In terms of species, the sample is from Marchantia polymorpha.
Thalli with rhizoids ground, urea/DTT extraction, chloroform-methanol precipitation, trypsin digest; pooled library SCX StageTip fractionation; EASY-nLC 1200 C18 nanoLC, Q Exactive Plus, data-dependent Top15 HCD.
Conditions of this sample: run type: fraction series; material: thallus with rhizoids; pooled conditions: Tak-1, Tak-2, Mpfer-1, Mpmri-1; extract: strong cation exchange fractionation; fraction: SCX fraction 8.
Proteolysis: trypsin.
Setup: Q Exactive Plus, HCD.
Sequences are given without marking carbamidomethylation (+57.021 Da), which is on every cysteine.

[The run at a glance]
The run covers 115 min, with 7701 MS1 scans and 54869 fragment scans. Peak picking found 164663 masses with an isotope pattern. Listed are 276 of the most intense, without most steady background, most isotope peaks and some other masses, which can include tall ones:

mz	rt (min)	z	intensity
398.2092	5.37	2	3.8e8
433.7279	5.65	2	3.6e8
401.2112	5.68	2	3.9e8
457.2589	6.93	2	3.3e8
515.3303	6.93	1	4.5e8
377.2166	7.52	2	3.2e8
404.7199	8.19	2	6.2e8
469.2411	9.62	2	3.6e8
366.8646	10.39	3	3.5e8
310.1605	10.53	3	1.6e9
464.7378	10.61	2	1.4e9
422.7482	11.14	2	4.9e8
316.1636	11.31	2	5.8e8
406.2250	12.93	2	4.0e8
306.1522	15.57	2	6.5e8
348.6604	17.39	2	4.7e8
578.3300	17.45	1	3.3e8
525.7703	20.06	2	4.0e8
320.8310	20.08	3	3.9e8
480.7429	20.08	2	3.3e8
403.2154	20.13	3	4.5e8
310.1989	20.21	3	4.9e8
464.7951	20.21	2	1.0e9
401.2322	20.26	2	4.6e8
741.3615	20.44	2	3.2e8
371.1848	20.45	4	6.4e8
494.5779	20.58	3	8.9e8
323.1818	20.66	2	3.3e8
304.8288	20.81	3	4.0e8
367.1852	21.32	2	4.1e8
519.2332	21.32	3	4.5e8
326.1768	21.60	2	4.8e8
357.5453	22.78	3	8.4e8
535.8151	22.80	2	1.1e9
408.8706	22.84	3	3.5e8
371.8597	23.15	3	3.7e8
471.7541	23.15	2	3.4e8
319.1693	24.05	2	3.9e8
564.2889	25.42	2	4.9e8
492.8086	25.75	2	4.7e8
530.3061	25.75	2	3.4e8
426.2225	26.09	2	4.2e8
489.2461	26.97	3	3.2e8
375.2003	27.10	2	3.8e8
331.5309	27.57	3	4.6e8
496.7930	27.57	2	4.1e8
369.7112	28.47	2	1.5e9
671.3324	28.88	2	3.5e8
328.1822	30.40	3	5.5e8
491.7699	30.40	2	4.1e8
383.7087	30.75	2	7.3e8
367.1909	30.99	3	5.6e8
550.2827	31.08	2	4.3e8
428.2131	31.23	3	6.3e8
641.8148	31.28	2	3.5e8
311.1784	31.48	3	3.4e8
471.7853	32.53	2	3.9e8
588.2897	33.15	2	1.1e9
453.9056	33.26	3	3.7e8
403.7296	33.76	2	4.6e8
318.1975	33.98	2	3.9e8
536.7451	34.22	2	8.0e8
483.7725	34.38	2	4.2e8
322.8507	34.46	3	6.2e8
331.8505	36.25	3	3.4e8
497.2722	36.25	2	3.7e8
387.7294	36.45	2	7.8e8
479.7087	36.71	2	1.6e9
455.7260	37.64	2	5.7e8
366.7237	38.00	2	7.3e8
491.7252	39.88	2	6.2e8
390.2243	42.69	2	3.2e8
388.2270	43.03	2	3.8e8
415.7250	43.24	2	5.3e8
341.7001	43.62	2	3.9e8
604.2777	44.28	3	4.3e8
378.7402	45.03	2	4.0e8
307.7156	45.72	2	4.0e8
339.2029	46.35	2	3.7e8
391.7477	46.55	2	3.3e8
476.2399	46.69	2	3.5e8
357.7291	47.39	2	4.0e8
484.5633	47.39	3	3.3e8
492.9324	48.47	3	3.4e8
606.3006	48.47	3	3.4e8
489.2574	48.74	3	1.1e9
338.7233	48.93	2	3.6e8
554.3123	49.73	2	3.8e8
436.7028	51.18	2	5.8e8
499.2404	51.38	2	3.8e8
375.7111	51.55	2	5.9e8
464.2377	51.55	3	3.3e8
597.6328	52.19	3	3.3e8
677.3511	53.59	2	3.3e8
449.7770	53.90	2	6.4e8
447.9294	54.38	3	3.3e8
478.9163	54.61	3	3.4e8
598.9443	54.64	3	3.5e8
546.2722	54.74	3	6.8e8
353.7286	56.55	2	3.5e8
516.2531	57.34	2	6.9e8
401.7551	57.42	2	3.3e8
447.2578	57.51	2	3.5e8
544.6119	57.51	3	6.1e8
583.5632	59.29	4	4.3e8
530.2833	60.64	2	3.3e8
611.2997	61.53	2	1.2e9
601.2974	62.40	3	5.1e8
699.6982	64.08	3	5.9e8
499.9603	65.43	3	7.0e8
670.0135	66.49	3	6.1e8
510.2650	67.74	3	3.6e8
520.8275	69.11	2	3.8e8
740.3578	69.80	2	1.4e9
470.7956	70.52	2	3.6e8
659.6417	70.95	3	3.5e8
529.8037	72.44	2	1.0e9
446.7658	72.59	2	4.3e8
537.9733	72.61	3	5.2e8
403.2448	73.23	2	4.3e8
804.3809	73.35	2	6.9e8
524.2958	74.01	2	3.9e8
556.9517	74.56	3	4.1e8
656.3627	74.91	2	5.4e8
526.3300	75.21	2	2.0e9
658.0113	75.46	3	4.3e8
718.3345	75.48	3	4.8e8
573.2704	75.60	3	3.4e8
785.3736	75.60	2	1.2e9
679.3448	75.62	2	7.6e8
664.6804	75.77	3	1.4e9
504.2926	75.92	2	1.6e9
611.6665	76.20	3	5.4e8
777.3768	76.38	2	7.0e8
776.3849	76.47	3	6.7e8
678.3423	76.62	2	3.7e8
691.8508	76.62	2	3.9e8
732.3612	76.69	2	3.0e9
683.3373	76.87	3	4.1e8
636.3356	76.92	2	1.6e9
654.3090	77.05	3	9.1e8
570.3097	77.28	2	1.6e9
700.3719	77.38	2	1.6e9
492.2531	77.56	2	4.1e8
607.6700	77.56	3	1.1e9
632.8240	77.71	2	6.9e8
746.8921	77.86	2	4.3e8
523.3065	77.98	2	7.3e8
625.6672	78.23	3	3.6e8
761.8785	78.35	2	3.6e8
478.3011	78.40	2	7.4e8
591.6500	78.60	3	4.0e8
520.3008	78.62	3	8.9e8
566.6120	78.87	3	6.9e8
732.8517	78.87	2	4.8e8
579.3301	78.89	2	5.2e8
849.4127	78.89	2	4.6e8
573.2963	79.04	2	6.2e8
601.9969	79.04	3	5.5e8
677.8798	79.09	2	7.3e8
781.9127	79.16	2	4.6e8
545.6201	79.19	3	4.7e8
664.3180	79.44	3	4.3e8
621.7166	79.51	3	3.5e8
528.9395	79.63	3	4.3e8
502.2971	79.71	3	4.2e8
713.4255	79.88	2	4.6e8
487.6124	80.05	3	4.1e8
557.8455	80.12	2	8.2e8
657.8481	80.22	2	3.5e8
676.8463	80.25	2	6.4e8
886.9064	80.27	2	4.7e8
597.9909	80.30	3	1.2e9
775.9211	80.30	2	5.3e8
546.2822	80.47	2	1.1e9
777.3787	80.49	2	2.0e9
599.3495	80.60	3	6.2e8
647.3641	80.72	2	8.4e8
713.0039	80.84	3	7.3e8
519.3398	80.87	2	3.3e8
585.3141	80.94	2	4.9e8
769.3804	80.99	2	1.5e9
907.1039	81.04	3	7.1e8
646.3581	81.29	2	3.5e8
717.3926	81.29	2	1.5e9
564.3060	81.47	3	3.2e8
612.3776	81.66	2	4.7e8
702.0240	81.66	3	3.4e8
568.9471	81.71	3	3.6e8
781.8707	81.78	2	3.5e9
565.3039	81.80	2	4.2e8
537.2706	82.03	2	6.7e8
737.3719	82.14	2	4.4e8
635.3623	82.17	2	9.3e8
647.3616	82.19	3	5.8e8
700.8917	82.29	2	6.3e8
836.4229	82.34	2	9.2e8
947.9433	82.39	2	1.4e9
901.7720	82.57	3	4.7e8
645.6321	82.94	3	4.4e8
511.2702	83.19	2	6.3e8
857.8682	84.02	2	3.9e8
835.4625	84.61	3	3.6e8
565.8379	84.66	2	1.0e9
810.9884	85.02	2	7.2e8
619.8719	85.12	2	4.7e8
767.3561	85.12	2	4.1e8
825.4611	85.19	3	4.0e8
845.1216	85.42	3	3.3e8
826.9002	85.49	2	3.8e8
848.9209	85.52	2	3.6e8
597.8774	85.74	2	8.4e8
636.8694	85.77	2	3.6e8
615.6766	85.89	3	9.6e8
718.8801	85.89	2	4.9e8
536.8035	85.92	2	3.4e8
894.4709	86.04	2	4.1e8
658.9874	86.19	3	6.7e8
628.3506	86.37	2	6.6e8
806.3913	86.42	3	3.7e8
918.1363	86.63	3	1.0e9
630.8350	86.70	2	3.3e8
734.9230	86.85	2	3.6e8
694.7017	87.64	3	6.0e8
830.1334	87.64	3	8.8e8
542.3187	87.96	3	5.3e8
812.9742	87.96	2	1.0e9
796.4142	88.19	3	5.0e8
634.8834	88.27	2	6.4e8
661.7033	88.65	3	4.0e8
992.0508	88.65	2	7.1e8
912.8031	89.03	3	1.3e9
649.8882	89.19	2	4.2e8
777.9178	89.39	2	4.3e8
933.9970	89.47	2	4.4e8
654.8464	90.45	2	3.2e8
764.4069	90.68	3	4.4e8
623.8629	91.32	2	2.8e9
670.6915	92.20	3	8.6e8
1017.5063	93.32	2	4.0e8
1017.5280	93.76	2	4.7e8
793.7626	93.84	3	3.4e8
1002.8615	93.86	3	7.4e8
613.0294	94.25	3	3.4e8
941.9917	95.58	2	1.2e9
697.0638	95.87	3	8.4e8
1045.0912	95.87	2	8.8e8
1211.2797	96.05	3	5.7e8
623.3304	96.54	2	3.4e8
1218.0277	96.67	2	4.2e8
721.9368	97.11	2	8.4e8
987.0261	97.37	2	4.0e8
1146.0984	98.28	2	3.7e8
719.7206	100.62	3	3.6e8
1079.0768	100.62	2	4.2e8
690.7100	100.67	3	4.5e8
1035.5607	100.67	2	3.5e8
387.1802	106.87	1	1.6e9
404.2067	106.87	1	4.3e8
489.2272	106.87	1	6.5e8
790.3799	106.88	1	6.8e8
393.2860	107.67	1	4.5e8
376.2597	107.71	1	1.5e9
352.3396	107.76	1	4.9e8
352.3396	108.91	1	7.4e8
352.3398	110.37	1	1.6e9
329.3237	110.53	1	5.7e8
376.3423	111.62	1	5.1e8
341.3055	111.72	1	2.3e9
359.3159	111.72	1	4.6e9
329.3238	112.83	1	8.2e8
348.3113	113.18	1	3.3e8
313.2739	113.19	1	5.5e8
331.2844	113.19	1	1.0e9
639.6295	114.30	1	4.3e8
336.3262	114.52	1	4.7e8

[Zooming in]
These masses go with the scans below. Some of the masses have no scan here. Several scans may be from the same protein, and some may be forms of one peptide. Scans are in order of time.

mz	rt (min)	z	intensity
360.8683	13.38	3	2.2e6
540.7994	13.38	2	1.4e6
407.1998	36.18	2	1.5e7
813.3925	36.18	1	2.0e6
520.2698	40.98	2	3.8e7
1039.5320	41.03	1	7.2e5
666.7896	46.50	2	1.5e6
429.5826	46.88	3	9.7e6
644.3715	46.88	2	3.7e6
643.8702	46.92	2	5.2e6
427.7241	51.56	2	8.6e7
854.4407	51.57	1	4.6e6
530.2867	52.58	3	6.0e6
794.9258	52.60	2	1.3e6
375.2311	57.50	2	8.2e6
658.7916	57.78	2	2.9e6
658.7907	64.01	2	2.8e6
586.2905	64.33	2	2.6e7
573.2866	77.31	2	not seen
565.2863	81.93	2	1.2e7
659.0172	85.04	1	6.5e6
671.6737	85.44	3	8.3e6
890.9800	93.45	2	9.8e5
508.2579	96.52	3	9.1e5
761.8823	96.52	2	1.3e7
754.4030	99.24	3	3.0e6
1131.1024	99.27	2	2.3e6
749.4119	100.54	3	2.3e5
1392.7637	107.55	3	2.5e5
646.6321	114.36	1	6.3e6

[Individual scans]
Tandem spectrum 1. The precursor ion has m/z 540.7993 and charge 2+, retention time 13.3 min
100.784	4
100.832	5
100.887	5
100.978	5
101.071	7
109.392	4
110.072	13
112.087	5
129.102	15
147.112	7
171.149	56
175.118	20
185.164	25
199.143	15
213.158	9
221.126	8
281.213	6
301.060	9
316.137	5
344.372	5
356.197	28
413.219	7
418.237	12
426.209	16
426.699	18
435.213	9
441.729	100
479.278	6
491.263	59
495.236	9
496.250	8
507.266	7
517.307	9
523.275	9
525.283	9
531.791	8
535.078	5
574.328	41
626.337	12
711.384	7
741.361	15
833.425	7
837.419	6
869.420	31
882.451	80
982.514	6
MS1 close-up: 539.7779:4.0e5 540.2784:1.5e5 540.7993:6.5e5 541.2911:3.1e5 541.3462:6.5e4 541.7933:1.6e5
Assignment: VVGGGHGVAATR, firm, 99%
From: Peptidase M16C associated domain-containing protein (Mp_4g12970, A0AAF6B9C8)
Peak annotations:
175.118,y1
418.237,y4
517.307,y5
574.328,y6
711.384,y7
356.197,y7(2+)
413.219,y9(2+)
882.451,y10
441.729,y10(2+)
491.263,y11(2+)
199.143,b2
507.266,b6
171.149,a2
531.791,p-H2O(2+)
110.072,Imm-H
112.087,Imm-R-NH3

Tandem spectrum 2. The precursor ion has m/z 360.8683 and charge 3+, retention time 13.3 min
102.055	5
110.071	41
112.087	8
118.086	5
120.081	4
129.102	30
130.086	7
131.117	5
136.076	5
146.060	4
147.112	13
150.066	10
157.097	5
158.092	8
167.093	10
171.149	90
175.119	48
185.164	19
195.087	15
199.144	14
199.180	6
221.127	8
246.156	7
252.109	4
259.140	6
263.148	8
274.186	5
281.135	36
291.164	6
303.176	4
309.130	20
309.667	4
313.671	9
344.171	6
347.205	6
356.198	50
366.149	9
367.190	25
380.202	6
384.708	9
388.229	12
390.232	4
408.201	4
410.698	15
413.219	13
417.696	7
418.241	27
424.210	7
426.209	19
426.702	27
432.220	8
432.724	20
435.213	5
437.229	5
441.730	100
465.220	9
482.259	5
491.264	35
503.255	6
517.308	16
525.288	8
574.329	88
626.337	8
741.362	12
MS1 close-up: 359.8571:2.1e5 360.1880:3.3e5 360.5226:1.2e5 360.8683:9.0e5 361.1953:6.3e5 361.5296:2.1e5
Same neutral mass as scan 1, at another charge and at about the same time. Shared peaks include that scan's y1, y4, y5, y6, y7(2+), y9(2+), y10(2+) and y11(2+).
Assignment: VVGGGHGVAATR, firm, 99%
From: Peptidase M16C associated domain-containing protein (Mp_4g12970, A0AAF6B9C8)
Peak annotations:
175.119,y1
347.205,y3
418.241,y4
517.308,y5
574.329,y6
356.198,y7(2+)
384.708,y8(2+)
413.219,y9(2+)
441.730,y10(2+)
491.264,y11(2+)
199.144,b2
158.092,y1-NH3
259.140,y2-NH3
432.724,y10-H2O(2+)
482.259,y11-H2O(2+)
171.149,a2
129.102,int(VG-CO)
157.097,int(VG)
167.093,int(GH-CO)
195.087,int(GH)
252.109,int(GGH)
309.130,int(GGGH)
110.071,Imm-H
112.087,Imm-R-NH3
Likely co-fragmented peptide: VIQDTHNVR (3+), giving y2 274.186, y3 388.229, y4 525.288, y5 626.337, y6 741.362

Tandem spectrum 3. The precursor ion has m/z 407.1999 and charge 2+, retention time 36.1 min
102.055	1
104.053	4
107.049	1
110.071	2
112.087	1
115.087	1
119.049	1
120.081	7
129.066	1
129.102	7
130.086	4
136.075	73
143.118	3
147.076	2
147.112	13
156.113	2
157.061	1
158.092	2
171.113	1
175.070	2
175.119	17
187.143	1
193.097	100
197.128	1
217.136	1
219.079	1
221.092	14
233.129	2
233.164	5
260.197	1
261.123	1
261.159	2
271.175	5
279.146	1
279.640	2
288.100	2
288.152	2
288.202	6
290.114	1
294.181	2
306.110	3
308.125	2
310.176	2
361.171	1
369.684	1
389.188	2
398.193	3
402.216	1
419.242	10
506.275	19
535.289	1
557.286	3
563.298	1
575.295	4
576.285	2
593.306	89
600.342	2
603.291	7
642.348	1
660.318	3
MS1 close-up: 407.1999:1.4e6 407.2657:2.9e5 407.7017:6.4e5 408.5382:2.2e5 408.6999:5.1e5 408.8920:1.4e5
Assignment: GYSSMIR, firm, 98%
From: Peptidase M16C associated domain-containing protein (Mp_4g12970, A0AAF6B9C8)
Peak annotations:
175.119,y1
288.202,y2
419.242,y3
506.275,y4
593.306,y5
221.092,b2
308.125,b3
158.092,y1-NH3
271.175,y2-NH3
402.216,y3-NH3
575.295,y5-H2O
576.285,y5-NH3
288.152,y5-H2O(2+)
369.684,y6-H2O(2+)
290.114,b3-H2O
193.097,a2
398.193,p-H2O(2+)
147.076,int(SS-CO)
157.061,int(SS-H2O)
175.070,int(SS)
219.079,int(SM)
288.100,int(SSM-H2O)
306.110,int(SSM)
104.053,Imm-M
112.087,Imm-R-NH3
136.075,Imm-Y

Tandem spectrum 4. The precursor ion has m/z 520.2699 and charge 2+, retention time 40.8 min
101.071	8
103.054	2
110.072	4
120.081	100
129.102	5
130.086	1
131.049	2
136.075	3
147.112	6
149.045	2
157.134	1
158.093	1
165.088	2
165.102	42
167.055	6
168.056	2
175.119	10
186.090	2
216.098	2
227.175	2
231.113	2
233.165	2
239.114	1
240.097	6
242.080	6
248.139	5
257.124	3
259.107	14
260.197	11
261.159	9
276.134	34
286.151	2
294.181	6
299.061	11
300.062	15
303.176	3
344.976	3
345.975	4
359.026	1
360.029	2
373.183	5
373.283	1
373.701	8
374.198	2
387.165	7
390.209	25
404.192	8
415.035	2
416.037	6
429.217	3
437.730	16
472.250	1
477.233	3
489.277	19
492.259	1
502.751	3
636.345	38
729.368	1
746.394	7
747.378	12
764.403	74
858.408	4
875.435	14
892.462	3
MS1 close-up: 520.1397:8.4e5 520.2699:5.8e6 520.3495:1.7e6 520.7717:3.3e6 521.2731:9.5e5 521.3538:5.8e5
Assignment: FQQFVSQR, firm, 99%
From: Peptidase M16C associated domain-containing protein (Mp_4g12970, A0AAF6B9C8)
Peak annotations:
175.119,y1
303.176,y2
390.209,y3
489.277,y4
636.345,y5
764.403,y6
892.462,y7
276.134,b2
404.192,b3
158.093,y1-NH3
286.151,y2-NH3
373.183,y3-NH3
472.250,y4-NH3
746.394,y6-H2O
747.378,y6-NH3
373.701,y6-H2O(2+)
875.435,y7-NH3
437.730,y7-H2O(2+)
259.107,b2-NH3
387.165,b3-NH3
248.139,a2
216.098,int(SQ)
257.124,int(QQ)
101.071,Imm-Q
120.081,Imm-F

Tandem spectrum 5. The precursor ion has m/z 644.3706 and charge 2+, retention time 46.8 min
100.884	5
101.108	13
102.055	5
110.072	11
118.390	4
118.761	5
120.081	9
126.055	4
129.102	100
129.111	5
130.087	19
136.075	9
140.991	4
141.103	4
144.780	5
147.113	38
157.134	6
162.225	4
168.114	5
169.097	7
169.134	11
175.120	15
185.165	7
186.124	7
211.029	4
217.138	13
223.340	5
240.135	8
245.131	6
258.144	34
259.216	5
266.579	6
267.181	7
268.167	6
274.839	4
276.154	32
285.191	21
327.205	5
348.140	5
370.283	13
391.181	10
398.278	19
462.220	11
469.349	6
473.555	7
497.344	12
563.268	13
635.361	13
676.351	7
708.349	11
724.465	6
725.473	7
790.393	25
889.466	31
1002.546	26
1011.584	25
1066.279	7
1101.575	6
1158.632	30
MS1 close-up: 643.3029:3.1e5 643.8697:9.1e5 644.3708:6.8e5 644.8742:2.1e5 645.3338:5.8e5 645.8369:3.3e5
Assignment: KGVIVNLTADEK via the M+1 peak, firm, 99%
From: Peptidase M16C associated domain-containing protein (Mp_4g12970, A0AAF6B9C8)
Peak annotations:
147.113,y1
276.154,y2
391.181,y3
462.220,y4
563.268,y5
676.351,y6
790.393,y7
889.466,y8
1002.546,y9
1158.632,y11
186.124,b2
285.191,b3
398.278,b4
497.344,b5
724.465,b7
1011.584,b10
129.102,y1-H2O
130.087,y1-NH3
258.144,y2-H2O
168.114,b2-H2O
169.097,b2-NH3
267.181,b3-H2O
268.167,b3-NH3
101.108,a1
370.283,a4
469.349,a5
635.361,p-NH3(2+)
327.205,int(IVN)
102.055,Imm-E
725.473,b7 isotope

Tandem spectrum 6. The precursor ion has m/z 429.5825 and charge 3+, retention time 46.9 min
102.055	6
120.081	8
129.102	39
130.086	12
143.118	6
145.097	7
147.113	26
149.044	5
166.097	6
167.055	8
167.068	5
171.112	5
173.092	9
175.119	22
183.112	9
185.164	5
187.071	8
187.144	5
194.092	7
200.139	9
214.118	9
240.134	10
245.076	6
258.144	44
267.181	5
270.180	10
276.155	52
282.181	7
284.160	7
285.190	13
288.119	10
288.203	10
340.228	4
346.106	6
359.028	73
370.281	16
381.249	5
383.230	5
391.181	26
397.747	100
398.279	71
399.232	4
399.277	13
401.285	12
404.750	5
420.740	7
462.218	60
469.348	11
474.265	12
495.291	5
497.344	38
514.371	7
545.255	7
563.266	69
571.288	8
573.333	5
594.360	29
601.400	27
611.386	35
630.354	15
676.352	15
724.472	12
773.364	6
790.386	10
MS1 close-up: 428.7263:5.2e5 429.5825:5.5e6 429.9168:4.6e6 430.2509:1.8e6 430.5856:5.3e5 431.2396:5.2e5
Assignment: KGVIVNLTADEK, firm, 99%
From: Peptidase M16C associated domain-containing protein (Mp_4g12970, A0AAF6B9C8)
Peak annotations:
147.113,y1
276.155,y2
391.181,y3
462.218,y4
563.266,y5
676.352,y6
790.386,y7
285.190,b3
398.279,b4
497.344,b5
611.386,b6
724.472,b7
129.102,y1-H2O
130.086,y1-NH3
258.144,y2-H2O
545.255,y5-H2O
773.364,y7-NH3
267.181,b3-H2O
381.249,b4-NH3
594.360,b6-NH3
404.750,b8-NH3(2+)
370.281,a4
469.348,a5
145.097,int(TA-CO)
173.092,int(TA)
187.071,int(AD)
214.118,int(VN)
245.076,int(DE)
270.180,int(GVI)
288.119,int(TAD)
102.055,Imm-E

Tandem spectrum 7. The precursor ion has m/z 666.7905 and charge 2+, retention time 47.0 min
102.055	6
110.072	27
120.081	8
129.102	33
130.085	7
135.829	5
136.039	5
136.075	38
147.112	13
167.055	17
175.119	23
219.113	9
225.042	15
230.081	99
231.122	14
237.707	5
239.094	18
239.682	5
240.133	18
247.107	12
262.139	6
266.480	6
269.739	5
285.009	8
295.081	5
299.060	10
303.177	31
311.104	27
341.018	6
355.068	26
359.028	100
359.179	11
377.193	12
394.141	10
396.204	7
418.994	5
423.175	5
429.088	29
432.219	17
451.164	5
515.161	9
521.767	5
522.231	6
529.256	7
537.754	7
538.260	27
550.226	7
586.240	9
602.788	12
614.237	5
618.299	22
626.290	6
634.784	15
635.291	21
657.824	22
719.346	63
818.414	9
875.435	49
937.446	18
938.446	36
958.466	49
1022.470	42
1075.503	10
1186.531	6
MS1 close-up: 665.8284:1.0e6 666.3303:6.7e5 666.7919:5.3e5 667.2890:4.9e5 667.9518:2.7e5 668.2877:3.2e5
Assignment: YM[Oxidation]M[Oxidation]GVTWEQR, firm, 99%
From: Peptidase M16C associated domain-containing protein (Mp_4g12970, A0AAF6B9C8)
Peak annotations:
175.119,y1
303.177,y2
432.219,y3
618.299,y4
719.346,y5
818.414,y6
875.435,y7
1022.470,y8
311.104,b2
515.161,b4
958.466,y8-CH4SO
247.107,b2-CH4SO
394.141,b3-CH4SO
451.164,b4-CH4SO
102.055,Imm-E
136.075,Imm-Y

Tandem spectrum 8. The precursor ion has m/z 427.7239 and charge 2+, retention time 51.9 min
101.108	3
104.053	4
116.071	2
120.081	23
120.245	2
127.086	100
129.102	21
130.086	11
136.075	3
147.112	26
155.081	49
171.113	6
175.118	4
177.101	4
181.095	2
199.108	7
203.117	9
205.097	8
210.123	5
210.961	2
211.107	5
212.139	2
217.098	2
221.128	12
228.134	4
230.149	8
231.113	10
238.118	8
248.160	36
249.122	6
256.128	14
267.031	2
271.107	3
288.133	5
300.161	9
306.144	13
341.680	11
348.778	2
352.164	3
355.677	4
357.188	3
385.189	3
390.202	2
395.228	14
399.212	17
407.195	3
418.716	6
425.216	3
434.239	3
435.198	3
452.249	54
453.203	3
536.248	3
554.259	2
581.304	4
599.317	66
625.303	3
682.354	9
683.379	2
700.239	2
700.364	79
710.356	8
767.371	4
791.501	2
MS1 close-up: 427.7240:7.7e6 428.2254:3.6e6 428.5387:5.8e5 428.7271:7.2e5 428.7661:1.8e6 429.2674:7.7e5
Assignment: GPTFGFTK, firm, 99%
From: Uncharacterized protein (AXG93_424s1050, A0A176WDR9)
Peak annotations:
147.112,y1
248.160,y2
395.228,y3
452.249,y4
599.317,y5
300.161,y5(2+)
700.364,y6
399.212,y7(2+)
155.081,b2
256.128,b3
129.102,y1-H2O
130.086,y1-NH3
230.149,y2-H2O
434.239,y4-H2O
581.304,y5-H2O
682.354,y6-H2O
341.680,y6-H2O(2+)
238.118,b3-H2O
385.189,b4-H2O
127.086,a2
228.134,a3
418.716,p-H2O(2+)
171.113,int(PT-CO)
177.101,int(FG-CO)
181.095,int(PT-H2O)
199.108,int(PT)
205.097,int(FG)
221.128,int(TF-CO)
231.113,int(TF-H2O)
249.122,int(TF)
288.133,int(TFG-H2O)
306.144,int(TFG)
352.164,int(FGF)
101.108,Imm-K
120.081,Imm-F

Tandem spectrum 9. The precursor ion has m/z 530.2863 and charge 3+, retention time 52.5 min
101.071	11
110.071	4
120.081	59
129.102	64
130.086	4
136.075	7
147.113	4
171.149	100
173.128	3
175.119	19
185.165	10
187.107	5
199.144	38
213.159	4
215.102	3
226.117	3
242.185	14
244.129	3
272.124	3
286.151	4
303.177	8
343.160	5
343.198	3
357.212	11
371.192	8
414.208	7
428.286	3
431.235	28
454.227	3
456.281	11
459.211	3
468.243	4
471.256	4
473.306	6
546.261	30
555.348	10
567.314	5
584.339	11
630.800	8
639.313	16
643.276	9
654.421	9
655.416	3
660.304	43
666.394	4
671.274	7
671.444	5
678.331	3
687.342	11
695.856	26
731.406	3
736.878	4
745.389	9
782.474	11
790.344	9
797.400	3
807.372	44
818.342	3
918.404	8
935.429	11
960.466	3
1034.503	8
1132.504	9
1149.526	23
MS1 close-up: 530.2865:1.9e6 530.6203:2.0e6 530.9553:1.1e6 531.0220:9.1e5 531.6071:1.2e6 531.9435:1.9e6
Assignment: VVLKDVQFNDQQR, firm, 99%
From: Peptidase M16C associated domain-containing protein (Mp_4g12970, A0AAF6B9C8)
Peak annotations:
175.119,y1
303.177,y2
431.235,y3
546.261,y4
660.304,y5
807.372,y6
935.429,y7
1034.503,y8
1149.526,y9
639.313,y10(2+)
695.856,y11(2+)
745.389,y12(2+)
199.144,b2
555.348,b5
654.421,b6
782.474,b7
286.151,y2-NH3
414.208,y3-NH3
643.276,y5-NH3
790.344,y6-NH3
918.404,y7-NH3
459.211,y7-H2O(2+)
1132.504,y9-NH3
630.800,y10-NH3(2+)
687.342,y11-NH3(2+)
736.878,y12-NH3(2+)
171.149,a2
185.165,int(VL-CO)
187.107,int(DV-CO)
213.159,int(VL)
215.102,int(DV)
242.185,int(LK)
244.129,int(KD)
343.160,int(DVQ)
343.198,int(KDV)
357.212,int(LKD)
456.281,int(VLKD)
471.256,int(KDVQ)
101.071,Imm-Q
120.081,Imm-F

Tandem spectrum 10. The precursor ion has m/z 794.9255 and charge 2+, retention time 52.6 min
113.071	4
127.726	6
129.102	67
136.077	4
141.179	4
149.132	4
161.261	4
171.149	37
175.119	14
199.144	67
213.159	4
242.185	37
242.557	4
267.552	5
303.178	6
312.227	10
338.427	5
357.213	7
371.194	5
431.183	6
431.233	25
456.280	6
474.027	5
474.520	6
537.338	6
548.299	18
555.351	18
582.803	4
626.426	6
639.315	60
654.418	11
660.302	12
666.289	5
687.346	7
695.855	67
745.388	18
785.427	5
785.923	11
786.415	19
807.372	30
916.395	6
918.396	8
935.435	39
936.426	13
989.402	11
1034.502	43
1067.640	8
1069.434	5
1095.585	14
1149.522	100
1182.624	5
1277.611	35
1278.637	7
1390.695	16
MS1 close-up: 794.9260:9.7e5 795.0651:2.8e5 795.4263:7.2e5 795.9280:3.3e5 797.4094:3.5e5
Same neutral mass as scan 9, in a different charge state and at about the same time. Shared peaks include scan 9's y5, y6, y7, y8, y9, y10(2+), y11(2+) and y12(2+).
Assignment: VVLKDVQFNDQQR, firm, 99%
From: Peptidase M16C associated domain-containing protein (Mp_4g12970, A0AAF6B9C8)
Peak annotations:
175.119,y1
303.178,y2
431.233,y3
660.302,y5
807.372,y6
935.435,y7
1034.502,y8
1149.522,y9
1277.611,y10
639.315,y10(2+)
1390.695,y11
695.855,y11(2+)
745.388,y12(2+)
199.144,b2
312.227,b3
555.351,b5
654.418,b6
918.396,y7-NH3
687.346,y11-NH3(2+)
537.338,b5-H2O
171.149,a2
626.426,a6
785.923,p-H2O(2+)
786.415,p-NH3(2+)
213.159,int(VL)
242.185,int(LK)
357.213,int(LKD)
456.280,int(VLKD)

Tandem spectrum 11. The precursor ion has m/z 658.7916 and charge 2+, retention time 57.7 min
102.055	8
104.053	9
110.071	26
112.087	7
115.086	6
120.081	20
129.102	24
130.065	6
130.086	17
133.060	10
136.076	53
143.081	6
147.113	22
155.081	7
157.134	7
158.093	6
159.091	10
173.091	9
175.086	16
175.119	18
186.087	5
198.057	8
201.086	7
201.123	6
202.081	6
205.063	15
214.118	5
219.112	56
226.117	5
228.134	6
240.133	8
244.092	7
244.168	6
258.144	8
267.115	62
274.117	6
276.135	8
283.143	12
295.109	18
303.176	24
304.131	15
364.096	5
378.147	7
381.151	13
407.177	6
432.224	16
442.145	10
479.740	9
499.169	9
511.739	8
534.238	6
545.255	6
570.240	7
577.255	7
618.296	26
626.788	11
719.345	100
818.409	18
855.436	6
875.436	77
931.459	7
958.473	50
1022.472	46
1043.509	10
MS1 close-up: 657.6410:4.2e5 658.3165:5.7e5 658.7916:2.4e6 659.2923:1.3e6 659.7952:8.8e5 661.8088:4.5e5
Compared with scan 7, this peptide measures about 16.00 Da lighter. Shared peaks include that scan's y1, y2, y3, y4, y5, y6, y7 and y8. Shifted by that mass: scan 7's b2 to 295.109, b4 to 499.169.
Assignment: YMM[Oxidation]GVTWEQR, firm, 99%
From: Peptidase M16C associated domain-containing protein (Mp_4g12970, A0AAF6B9C8)
Peak annotations:
175.119,y1
303.176,y2
432.224,y3
618.296,y4
719.345,y5
818.409,y6
875.436,y7
1022.472,y8
511.739,y8(2+)
577.255,y9(2+)
295.109,b2
442.145,b3
499.169,b4
158.093,y1-NH3
958.473,y8-CH4SO
479.740,y8-CH4SO(2+)
378.147,b3-CH4SO
534.238,b5-CH4SO
267.115,a2
626.788,p-CH4SO(2+)
201.123,int(VT)
205.063,int(M[Oxidation]G)
240.133,int(GVT-H2O)
258.144,int(GVT)
304.131,int(M[Oxidation]GV)
102.055,Imm-E
104.053,Imm-M
112.087,Imm-R-NH3
136.076,Imm-Y
159.091,Imm-W

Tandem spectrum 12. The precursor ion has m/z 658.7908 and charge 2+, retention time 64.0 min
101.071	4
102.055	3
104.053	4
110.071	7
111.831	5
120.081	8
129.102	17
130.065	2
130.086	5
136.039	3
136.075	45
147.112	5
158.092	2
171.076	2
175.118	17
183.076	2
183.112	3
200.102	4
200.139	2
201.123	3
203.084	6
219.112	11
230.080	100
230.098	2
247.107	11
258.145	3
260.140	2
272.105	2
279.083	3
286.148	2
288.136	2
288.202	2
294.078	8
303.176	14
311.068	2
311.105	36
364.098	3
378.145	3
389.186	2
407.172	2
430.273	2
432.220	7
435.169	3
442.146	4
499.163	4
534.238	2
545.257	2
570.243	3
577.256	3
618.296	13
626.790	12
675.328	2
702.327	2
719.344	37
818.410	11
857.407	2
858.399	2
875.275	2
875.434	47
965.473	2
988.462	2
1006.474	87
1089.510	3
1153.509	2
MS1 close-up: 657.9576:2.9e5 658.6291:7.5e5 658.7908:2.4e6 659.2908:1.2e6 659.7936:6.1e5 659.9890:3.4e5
Same precursor as scan 11, but 6 min later. A modification may sit on another residue here, which would move the fragments between the two sites. Recurring here: that scan's y1, y2, y3, y4, y5, y6, y7 and y9(2+).
Assignment: YM[Oxidation]MGVTWEQR, firm, 99%
From: Peptidase M16C associated domain-containing protein (Mp_4g12970, A0AAF6B9C8)
Peak annotations:
175.118,y1
303.176,y2
432.220,y3
618.296,y4
719.344,y5
818.410,y6
875.434,y7
1006.474,y8
1153.509,y9
577.256,y9(2+)
311.105,b2
442.146,b3
499.163,b4
158.092,y1-NH3
286.148,y2-NH3
858.399,y7-NH3
988.462,y8-H2O
1089.510,y9-CH4SO
545.257,y9-CH4SO(2+)
247.107,b2-CH4SO
378.145,b3-CH4SO
435.169,b4-CH4SO
534.238,b5-CH4SO
626.790,p-CH4SO(2+)
183.112,int(VT-H2O)
201.123,int(VT)
258.145,int(GVT)
260.140,int(TW-CO)
279.083,int(M[Oxidation]M)
288.136,int(TW)
389.186,int(MGVT)
101.071,Imm-Q
102.055,Imm-E
104.053,Imm-M
136.075,Imm-Y

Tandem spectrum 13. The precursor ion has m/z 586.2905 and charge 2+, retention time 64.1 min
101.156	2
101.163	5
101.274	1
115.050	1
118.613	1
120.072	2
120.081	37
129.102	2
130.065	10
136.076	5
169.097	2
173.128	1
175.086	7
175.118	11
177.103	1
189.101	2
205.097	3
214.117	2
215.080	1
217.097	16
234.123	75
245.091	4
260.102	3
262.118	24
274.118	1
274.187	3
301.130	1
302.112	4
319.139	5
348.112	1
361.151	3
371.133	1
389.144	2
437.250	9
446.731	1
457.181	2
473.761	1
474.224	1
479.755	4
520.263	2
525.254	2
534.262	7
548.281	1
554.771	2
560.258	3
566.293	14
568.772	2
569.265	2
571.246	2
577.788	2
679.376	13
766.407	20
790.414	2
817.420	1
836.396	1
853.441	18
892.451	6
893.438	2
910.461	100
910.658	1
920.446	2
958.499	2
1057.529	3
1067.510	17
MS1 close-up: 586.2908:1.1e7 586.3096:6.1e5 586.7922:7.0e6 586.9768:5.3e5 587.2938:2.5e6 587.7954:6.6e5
Assignment: NFGSSLEYVR, firm, 99%
From: Peptidase M16C associated domain-containing protein (Mp_4g12970, A0AAF6B9C8)
Peak annotations:
175.118,y1
274.187,y2
437.250,y3
566.293,y4
679.376,y5
766.407,y6
853.441,y7
910.461,y8
1057.529,y9
262.118,b2
319.139,b3
548.281,y4-H2O
892.451,y8-H2O
893.438,y8-NH3
446.731,y8-H2O(2+)
520.263,y9-H2O(2+)
245.091,b2-NH3
301.130,b3-H2O
302.112,b3-NH3
389.144,b4-NH3
234.123,a2
177.103,int(FG-CO)
205.097,int(FG)
120.081,Imm-F
136.076,Imm-Y

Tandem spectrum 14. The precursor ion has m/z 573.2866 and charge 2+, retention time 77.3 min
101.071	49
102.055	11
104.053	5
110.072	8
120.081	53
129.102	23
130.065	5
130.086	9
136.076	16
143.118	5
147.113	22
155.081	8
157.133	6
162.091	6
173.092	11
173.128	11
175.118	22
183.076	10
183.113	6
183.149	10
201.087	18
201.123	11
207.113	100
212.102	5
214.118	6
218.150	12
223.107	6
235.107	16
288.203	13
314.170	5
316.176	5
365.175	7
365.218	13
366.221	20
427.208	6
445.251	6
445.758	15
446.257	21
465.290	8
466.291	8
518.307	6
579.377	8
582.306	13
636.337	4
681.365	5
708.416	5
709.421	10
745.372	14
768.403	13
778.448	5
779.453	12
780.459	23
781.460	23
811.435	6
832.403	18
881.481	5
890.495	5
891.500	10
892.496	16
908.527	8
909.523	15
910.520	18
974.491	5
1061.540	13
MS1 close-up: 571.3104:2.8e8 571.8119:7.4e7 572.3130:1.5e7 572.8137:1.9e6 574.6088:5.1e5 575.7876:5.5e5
Assignment: EALSYFM[Oxidation]IR, firm, 99%
From: Peptidase M16C associated domain-containing protein (Mp_4g12970, A0AAF6B9C8)
Peak annotations:
175.118,y1
288.203,y2
582.306,y4
745.372,y5
832.403,y6
201.087,b2
314.170,b3
518.307,y4-CH4SO
768.403,y6-CH4SO
881.481,y7-CH4SO
183.076,b2-H2O
102.055,a1
173.092,a2
104.053,Imm-M
120.081,Imm-F
136.076,Imm-Y

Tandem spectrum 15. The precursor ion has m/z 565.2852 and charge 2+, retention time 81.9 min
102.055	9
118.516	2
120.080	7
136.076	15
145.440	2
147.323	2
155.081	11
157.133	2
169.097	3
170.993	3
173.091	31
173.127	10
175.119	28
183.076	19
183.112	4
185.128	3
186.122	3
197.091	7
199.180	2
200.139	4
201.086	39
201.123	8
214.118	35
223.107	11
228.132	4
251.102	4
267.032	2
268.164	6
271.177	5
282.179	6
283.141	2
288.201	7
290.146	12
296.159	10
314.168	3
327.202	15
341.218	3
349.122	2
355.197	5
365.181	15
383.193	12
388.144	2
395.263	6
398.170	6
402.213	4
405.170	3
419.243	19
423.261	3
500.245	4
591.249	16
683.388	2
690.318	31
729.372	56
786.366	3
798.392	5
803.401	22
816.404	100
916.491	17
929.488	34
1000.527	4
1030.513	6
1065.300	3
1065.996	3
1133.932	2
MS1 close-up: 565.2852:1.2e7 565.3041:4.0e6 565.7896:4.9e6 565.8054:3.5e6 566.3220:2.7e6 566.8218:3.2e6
Against scan 14, the neutral mass is about 16.00 Da lighter. The peaks in common include scan 14's b2, b3, y1 and y2. Shifted by that mass: that scan's y5 to 729.372, y6 to 816.404.
Assignment: EALSYFMIR, good, 90%
From: Peptidase M16C associated domain-containing protein (Mp_4g12970, A0AAF6B9C8)
Peak annotations:
175.119,y1
288.201,y2
419.243,y3
729.372,y5
816.404,y6
929.488,y7
1000.527,y8
201.086,b2
314.168,b3
271.177,y2-NH3
402.213,y3-NH3
798.392,y6-H2O
183.076,b2-H2O
296.159,b3-H2O
383.193,b4-H2O
102.055,a1
173.091,a2
157.133,int(AL-CO)
173.127,int(LS-CO)
183.112,int(LS-H2O)
185.128,int(AL)
201.123,int(LS)
223.107,int(SY-CO)
251.102,int(SY)
398.170,int(SYF)
120.080,Imm-F
136.076,Imm-Y
Likely co-fragmented peptide: VNILVWDDR (2+), giving b2 214.118, y2 290.146, b3 327.202, y3 405.170, y4 591.249, y5 690.318, y6 803.401, y7 916.491

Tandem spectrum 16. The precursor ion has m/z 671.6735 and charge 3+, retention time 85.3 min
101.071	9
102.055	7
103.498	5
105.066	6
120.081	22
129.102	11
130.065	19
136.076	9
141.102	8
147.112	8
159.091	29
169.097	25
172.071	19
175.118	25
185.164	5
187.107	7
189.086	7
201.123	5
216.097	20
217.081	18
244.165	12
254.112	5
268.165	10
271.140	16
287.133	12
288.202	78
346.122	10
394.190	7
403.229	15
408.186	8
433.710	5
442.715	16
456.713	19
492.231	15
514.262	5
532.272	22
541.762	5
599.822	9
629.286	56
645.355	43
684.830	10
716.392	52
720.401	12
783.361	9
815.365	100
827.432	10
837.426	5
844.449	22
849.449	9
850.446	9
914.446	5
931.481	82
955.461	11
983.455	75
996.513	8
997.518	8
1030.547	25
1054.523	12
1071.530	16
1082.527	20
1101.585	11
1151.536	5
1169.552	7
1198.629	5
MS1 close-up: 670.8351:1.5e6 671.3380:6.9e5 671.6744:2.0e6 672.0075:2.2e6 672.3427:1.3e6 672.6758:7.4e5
Assignment: RVEEDWPAVSQALEDIR, firm, 99%
From: Peptidase M16C associated domain-containing protein (Mp_4g12970, A0AAF6B9C8)
Peak annotations:
175.118,y1
288.202,y2
403.229,y3
532.272,y4
645.355,y5
716.392,y6
844.449,y7
931.481,y8
1030.547,y9
1101.585,y10
1198.629,y11
599.822,y11(2+)
514.262,b4
629.286,b5
815.365,b6
408.186,b6(2+)
456.713,b7(2+)
983.455,b8
492.231,b8(2+)
1082.527,b9
541.762,b9(2+)
1169.552,b10
684.830,b12(2+)
120.081,b2-NH3(2+)
1151.536,b10-H2O
955.461,a8
1054.523,a9
141.102,int(PA-CO)
169.097,int(PA)
187.107,int(VS)
216.097,int(SQ)
268.165,int(PAV)
287.133,int(SQA)
101.071,Imm-Q
102.055,Imm-E
159.091,Imm-W

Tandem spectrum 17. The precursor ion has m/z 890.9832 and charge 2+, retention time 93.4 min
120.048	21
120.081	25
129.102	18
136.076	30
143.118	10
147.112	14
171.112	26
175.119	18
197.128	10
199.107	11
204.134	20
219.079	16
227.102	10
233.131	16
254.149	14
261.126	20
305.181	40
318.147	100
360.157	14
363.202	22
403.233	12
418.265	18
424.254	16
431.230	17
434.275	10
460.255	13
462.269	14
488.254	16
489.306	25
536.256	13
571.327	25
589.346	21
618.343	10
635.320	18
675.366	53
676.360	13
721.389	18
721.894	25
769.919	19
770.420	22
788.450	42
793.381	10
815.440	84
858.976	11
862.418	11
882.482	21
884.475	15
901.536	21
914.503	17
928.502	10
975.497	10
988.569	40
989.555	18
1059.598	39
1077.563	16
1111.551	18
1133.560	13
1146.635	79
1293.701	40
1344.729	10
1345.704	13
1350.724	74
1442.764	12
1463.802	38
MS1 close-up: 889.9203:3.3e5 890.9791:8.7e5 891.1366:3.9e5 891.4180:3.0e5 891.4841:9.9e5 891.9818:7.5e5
Assignment: VAM[Oxidation]LGFSASILGEALTGK, firm, 99%
From: Uncharacterized protein (AXG93_424s1050, A0A176WDR9)
Peak annotations:
147.112,y1
204.134,y2
305.181,y3
418.265,y4
489.306,y5
618.343,y6
675.366,y7
788.450,y8
901.536,y9
988.569,y10
1059.598,y11
1146.635,y12
1293.701,y13
1350.724,y14
1463.802,y15
171.112,b2
318.147,b3
431.230,b4
488.254,b5
635.320,b6
793.381,b8
129.102,y1-H2O
254.149,b3-CH4SO
424.254,b5-CH4SO
862.418,b9-H2O
975.497,b10-H2O
143.118,a2
460.255,a5
858.976,p-CH4SO(2+)
219.079,int(AM[Oxidation])
233.131,int(M[Oxidation]L-CO)
261.126,int(M[Oxidation]L)
120.081,Imm-F

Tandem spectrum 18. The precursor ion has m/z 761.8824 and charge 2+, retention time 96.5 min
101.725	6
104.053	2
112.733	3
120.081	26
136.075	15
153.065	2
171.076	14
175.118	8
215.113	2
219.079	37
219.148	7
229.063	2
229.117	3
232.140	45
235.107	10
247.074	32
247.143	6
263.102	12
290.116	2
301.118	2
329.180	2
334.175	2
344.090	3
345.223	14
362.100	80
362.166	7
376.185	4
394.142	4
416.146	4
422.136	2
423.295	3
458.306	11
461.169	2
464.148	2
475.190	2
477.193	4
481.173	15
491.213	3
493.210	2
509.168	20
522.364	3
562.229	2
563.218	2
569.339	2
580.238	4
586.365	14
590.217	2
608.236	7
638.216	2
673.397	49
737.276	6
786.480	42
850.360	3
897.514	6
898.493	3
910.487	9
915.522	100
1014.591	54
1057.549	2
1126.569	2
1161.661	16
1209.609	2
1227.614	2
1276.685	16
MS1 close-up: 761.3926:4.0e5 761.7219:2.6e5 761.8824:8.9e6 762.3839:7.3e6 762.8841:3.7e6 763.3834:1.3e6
Assignment: DMDFVELSQLIGR, firm, 99%
From: Peptidase M16C associated domain-containing protein (Mp_4g12970, A0AAF6B9C8)
Peak annotations:
175.118,y1
232.140,y2
345.223,y3
458.306,y4
586.365,y5
673.397,y6
786.480,y7
915.522,y8
1014.591,y9
1161.661,y10
1276.685,y11
247.074,b2
362.100,b3
509.168,b4
608.236,b5
737.276,b6
850.360,b7
215.113,y2-NH3
569.339,y5-NH3
897.514,y8-H2O
898.493,y8-NH3
229.063,b2-H2O
344.090,b3-H2O
219.079,a2
481.173,a4
580.238,a5
219.148,int(FV-CO)
229.117,int(VE)
235.107,int(DF-CO)
247.143,int(FV)
263.102,int(DF)
329.180,int(LSQ)
376.185,int(FVE)
394.142,int(MDF)
491.213,int(DFVE)
493.210,int(MDFV)
104.053,Imm-M
120.081,Imm-F

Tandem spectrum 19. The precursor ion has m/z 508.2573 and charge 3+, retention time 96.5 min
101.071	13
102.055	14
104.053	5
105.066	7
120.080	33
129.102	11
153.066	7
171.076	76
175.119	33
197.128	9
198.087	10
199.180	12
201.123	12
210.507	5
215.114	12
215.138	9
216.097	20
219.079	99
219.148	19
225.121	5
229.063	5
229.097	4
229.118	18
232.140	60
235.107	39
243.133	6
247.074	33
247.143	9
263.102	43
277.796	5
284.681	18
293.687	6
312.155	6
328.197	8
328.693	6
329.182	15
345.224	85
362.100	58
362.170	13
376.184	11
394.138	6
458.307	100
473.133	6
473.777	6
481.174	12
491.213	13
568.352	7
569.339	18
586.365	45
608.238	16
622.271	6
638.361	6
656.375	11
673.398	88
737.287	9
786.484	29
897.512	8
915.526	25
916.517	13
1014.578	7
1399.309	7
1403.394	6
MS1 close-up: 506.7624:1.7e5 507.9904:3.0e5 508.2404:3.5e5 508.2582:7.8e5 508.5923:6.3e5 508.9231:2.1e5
The same neutral mass as scan 18, in a different charge state and at about the same time. Shared peaks include scan 18's y1, y2, y3, y4, y5, y6, y7 and y8.
Assignment: DMDFVELSQLIGR, firm, 99%
From: Peptidase M16C associated domain-containing protein (Mp_4g12970, A0AAF6B9C8)
Peak annotations:
175.119,y1
232.140,y2
345.224,y3
458.307,y4
586.365,y5
293.687,y5(2+)
673.398,y6
786.484,y7
915.526,y8
247.074,b2
362.100,b3
608.238,b5
737.287,b6
215.114,y2-NH3
328.197,y3-NH3
569.339,y5-NH3
656.375,y6-NH3
328.693,y6-NH3(2+)
897.512,y8-H2O
229.063,b2-H2O
219.079,a2
198.087,int(SQ-H2O)
201.123,int(LS)
215.138,int(EL-CO)
216.097,int(SQ)
219.148,int(FV-CO)
225.121,int(EL-H2O)
229.118,int(VE)
235.107,int(DF-CO)
243.133,int(EL)
247.143,int(FV)
263.102,int(DF)
329.182,int(LSQ)
362.170,int(DFV)
376.184,int(FVE)
491.213,int(DFVE)
101.071,Imm-Q
102.055,Imm-E
104.053,Imm-M
120.080,Imm-F

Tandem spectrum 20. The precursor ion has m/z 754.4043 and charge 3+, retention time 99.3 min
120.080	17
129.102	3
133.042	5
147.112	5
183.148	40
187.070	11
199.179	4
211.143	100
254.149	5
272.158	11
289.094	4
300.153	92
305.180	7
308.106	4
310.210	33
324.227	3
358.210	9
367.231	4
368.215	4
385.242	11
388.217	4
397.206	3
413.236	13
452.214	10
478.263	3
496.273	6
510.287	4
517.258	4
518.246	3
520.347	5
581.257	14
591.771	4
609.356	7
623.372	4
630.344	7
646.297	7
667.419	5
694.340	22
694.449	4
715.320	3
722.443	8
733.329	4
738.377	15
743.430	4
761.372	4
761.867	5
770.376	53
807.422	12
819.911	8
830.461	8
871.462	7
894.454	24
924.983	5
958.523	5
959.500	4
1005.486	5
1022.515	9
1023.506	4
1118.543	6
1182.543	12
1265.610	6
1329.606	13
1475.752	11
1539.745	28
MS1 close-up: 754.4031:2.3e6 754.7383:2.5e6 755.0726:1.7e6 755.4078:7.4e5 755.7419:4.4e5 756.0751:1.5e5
Assignment: ADLLPLVPLFCQSLLEM[Oxidation]GTK, firm, 99%
From: Peptidase M16C associated domain-containing protein (Mp_4g12970, A0AAF6B9C8)
Peak annotations:
147.112,y1
305.180,y3
452.214,y4
581.257,y5
694.340,y6
807.422,y7
894.454,y8
1022.515,y9
1182.543,y10
591.771,y10(2+)
1329.606,y11
1539.745,y13
770.376,y13(2+)
819.911,y14(2+)
924.983,y16(2+)
187.070,b2
300.153,b3
413.236,b4
510.287,b5
623.372,b6
722.443,b7
129.102,y1-H2O
388.217,y4-CH4SO
517.258,y5-CH4SO
630.344,y6-CH4SO
743.430,y7-CH4SO
830.461,y8-CH4SO
1005.486,y9-NH3
1118.543,y10-CH4SO
1265.610,y11-CH4SO
1475.752,y13-CH4SO
738.377,y13-CH4SO(2+)
761.372,y13-H2O(2+)
761.867,y13-NH3(2+)
272.158,a3
385.242,a4
694.449,a7
183.148,int(LP-CO)
211.143,int(LP)
289.094,int(CQ)
308.106,int(FC)
310.210,int(PLV)
324.227,int(LLP)
358.210,int(PLF)
520.347,int(PLVPL)
646.297,int(PLFCQ)
733.329,int(PLFCQS)
120.080,Imm-F
133.042,Imm-C(cam)

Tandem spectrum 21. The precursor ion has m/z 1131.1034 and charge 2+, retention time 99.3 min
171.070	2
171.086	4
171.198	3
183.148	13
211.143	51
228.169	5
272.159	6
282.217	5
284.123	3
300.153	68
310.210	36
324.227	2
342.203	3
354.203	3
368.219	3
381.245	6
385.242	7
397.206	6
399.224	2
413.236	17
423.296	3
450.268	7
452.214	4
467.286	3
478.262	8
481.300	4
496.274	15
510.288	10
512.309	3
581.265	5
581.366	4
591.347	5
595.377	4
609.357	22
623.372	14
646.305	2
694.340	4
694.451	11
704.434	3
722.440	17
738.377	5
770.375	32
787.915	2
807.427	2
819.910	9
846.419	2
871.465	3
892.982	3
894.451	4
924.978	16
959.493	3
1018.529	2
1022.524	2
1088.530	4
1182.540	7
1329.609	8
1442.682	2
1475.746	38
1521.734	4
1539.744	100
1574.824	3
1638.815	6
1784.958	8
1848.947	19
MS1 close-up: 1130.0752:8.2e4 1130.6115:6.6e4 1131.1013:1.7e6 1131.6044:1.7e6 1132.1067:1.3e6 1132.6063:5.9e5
The same neutral mass as scan 20, in a different charge state and at about the same time. The peaks in common include scan 20's y7, y8, y10, y11, y13, y13(2+), y14(2+) and y16(2+).
Assignment: ADLLPLVPLFCQSLLEM[Oxidation]GTK, firm, 99%
From: Peptidase M16C associated domain-containing protein (Mp_4g12970, A0AAF6B9C8)
Peak annotations:
452.214,y4
694.340,y6
807.427,y7
894.451,y8
1182.540,y10
1329.609,y11
1442.682,y12
1539.744,y13
770.375,y13(2+)
1638.815,y14
819.910,y14(2+)
1848.947,y16
924.978,y16(2+)
300.153,b3
413.236,b4
510.288,b5
623.372,b6
722.440,b7
1475.746,y13-CH4SO
1521.734,y13-H2O
738.377,y13-CH4SO(2+)
1574.824,y14-CH4SO
787.915,y14-CH4SO(2+)
1784.958,y16-CH4SO
892.982,y16-CH4SO(2+)
704.434,b7-H2O
272.159,a3
385.242,a4
595.377,a6
183.148,int(LP-CO)
211.143,int(LP)
310.210,int(PLV)
324.227,int(LLP)
342.203,int(DLL)
423.296,int(LPLV)

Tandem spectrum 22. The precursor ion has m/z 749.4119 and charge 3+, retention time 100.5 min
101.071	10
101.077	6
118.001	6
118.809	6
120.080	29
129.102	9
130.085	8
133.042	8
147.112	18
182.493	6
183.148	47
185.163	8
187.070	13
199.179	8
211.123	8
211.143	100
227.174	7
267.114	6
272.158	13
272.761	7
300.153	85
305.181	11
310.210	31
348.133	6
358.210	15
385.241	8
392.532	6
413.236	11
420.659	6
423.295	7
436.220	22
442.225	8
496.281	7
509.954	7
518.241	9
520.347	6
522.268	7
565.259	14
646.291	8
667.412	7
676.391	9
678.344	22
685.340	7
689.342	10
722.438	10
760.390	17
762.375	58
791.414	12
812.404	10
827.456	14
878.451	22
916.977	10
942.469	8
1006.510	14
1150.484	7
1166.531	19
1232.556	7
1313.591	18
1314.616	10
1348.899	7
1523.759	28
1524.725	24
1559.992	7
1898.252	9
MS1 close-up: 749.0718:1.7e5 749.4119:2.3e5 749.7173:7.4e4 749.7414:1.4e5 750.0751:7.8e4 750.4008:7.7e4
Assignment: ADLLPLVPLFCQSLLEMGTK via the M+1 peak, good, 90%
From: Peptidase M16C associated domain-containing protein (Mp_4g12970, A0AAF6B9C8)
Peak annotations:
147.112,y1
305.181,y3
436.220,y4
565.259,y5
678.344,y6
791.414,y7
878.451,y8
1006.510,y9
1166.531,y10
1313.591,y11
1523.759,y13
762.375,y13(2+)
916.977,y16(2+)
187.070,b2
300.153,b3
413.236,b4
722.438,b7
129.102,y1-H2O
130.085,y1-NH3
272.158,a3
385.241,a4
183.148,int(LP-CO)
199.179,int(LL-CO)
211.143,int(LP)
227.174,int(LL)
310.210,int(PLV)
358.210,int(PLF)
423.295,int(LPLV)
518.241,int(PLFC)
520.347,int(PLVPL)
667.412,int(PLVPLF)
101.071,Imm-Q
120.080,Imm-F
133.042,Imm-C(cam)

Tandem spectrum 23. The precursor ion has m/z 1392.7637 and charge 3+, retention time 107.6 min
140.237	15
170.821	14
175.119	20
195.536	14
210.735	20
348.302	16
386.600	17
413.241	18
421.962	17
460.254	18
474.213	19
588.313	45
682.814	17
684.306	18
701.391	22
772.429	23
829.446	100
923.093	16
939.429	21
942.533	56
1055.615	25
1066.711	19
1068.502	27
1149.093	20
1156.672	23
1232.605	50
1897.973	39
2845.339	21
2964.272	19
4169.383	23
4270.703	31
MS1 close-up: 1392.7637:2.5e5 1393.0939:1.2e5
Assignment: GTLAQFDVETGIPLNETEPLLLFFILFTLLGAIGALGDR via the M+1 peak, good, 85% / other, speculative, 15%
From: Uncharacterized protein (AXG93_424s1050, A0A176WDR9)
Peak annotations:
175.119,y1
460.254,y4
588.313,y6
701.391,y7
772.429,y8
829.446,y9
942.533,y10
1055.615,y11
1156.672,y12
1232.605,b12

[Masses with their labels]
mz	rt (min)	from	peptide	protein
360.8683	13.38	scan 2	VVGGGHGVAATR	Peptidase M16C associated domain-containing protein (A0AAF6B9C8)
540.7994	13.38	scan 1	VVGGGHGVAATR	Peptidase M16C associated domain-containing protein (A0AAF6B9C8)
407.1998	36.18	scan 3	GYSSMIR	Peptidase M16C associated domain-containing protein (A0AAF6B9C8)
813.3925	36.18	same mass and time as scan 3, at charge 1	GYSSMIR	Peptidase M16C associated domain-containing protein (A0AAF6B9C8)
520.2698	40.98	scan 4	FQQFVSQR	Peptidase M16C associated domain-containing protein (A0AAF6B9C8)
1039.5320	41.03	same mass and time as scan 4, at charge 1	FQQFVSQR	Peptidase M16C associated domain-containing protein (A0AAF6B9C8)
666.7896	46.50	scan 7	YM[Oxidation]M[Oxidation]GVTWEQR	Peptidase M16C associated domain-containing protein (A0AAF6B9C8)
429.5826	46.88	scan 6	KGVIVNLTADEK	Peptidase M16C associated domain-containing protein (A0AAF6B9C8)
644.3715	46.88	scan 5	KGVIVNLTADEK via the M+1 peak	Peptidase M16C associated domain-containing protein (A0AAF6B9C8)
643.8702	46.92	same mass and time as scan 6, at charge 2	KGVIVNLTADEK	Peptidase M16C associated domain-containing protein (A0AAF6B9C8)
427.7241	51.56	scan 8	GPTFGFTK	Uncharacterized protein (A0A176WDR9)
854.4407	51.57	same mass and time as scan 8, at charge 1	GPTFGFTK	Uncharacterized protein (A0A176WDR9)
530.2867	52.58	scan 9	VVLKDVQFNDQQR	Peptidase M16C associated domain-containing protein (A0AAF6B9C8)
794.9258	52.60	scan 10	VVLKDVQFNDQQR	Peptidase M16C associated domain-containing protein (A0AAF6B9C8)
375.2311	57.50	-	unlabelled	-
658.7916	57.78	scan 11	YMM[Oxidation]GVTWEQR	Peptidase M16C associated domain-containing protein (A0AAF6B9C8)
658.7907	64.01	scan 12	YM[Oxidation]MGVTWEQR	Peptidase M16C associated domain-containing protein (A0AAF6B9C8)
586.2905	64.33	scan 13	NFGSSLEYVR	Peptidase M16C associated domain-containing protein (A0AAF6B9C8)
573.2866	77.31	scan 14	EALSYFM[Oxidation]IR	Peptidase M16C associated domain-containing protein (A0AAF6B9C8)
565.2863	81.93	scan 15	EALSYFMIR	Peptidase M16C associated domain-containing protein (A0AAF6B9C8)
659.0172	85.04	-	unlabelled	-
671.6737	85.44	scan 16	RVEEDWPAVSQALEDIR	Peptidase M16C associated domain-containing protein (A0AAF6B9C8)
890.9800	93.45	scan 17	VAM[Oxidation]LGFSASILGEALTGK	Uncharacterized protein (A0A176WDR9)
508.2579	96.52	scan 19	DMDFVELSQLIGR	Peptidase M16C associated domain-containing protein (A0AAF6B9C8)
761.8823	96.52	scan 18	DMDFVELSQLIGR	Peptidase M16C associated domain-containing protein (A0AAF6B9C8)
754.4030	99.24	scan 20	ADLLPLVPLFCQSLLEM[Oxidation]GTK	Peptidase M16C associated domain-containing protein (A0AAF6B9C8)
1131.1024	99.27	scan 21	ADLLPLVPLFCQSLLEM[Oxidation]GTK	Peptidase M16C associated domain-containing protein (A0AAF6B9C8)
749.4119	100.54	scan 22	ADLLPLVPLFCQSLLEMGTK via the M+1 peak	Peptidase M16C associated domain-containing protein (A0AAF6B9C8)
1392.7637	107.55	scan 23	GTLAQFDVETGIPLNETEPLLLFFILFTLLGAIGALGDR via the M+1 peak	Uncharacterized protein (A0A176WDR9)
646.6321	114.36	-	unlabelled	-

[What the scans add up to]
- Scans 1, 2, 3, 4, 5, 6, 7, 9, 10, 11, 12, 13, 14, 15, 16, 18, 19, 20, 21 and 22: 11 peptides of Peptidase M16C associated domain-containing protein (Mp_4g12970, A0AAF6B9C8). These scans cover residues 680-712, 731-739, 756-776, 784-795, 825-841, 848-859, 1014-1030 and 1047-1056 of its 1087 residues.
- Scans 8, 17 and 23: 3 peptides of Uncharacterized protein (AXG93_424s1050, A0A176WDR9). These scans cover residues 111-167 and 200-207 of its 281 residues.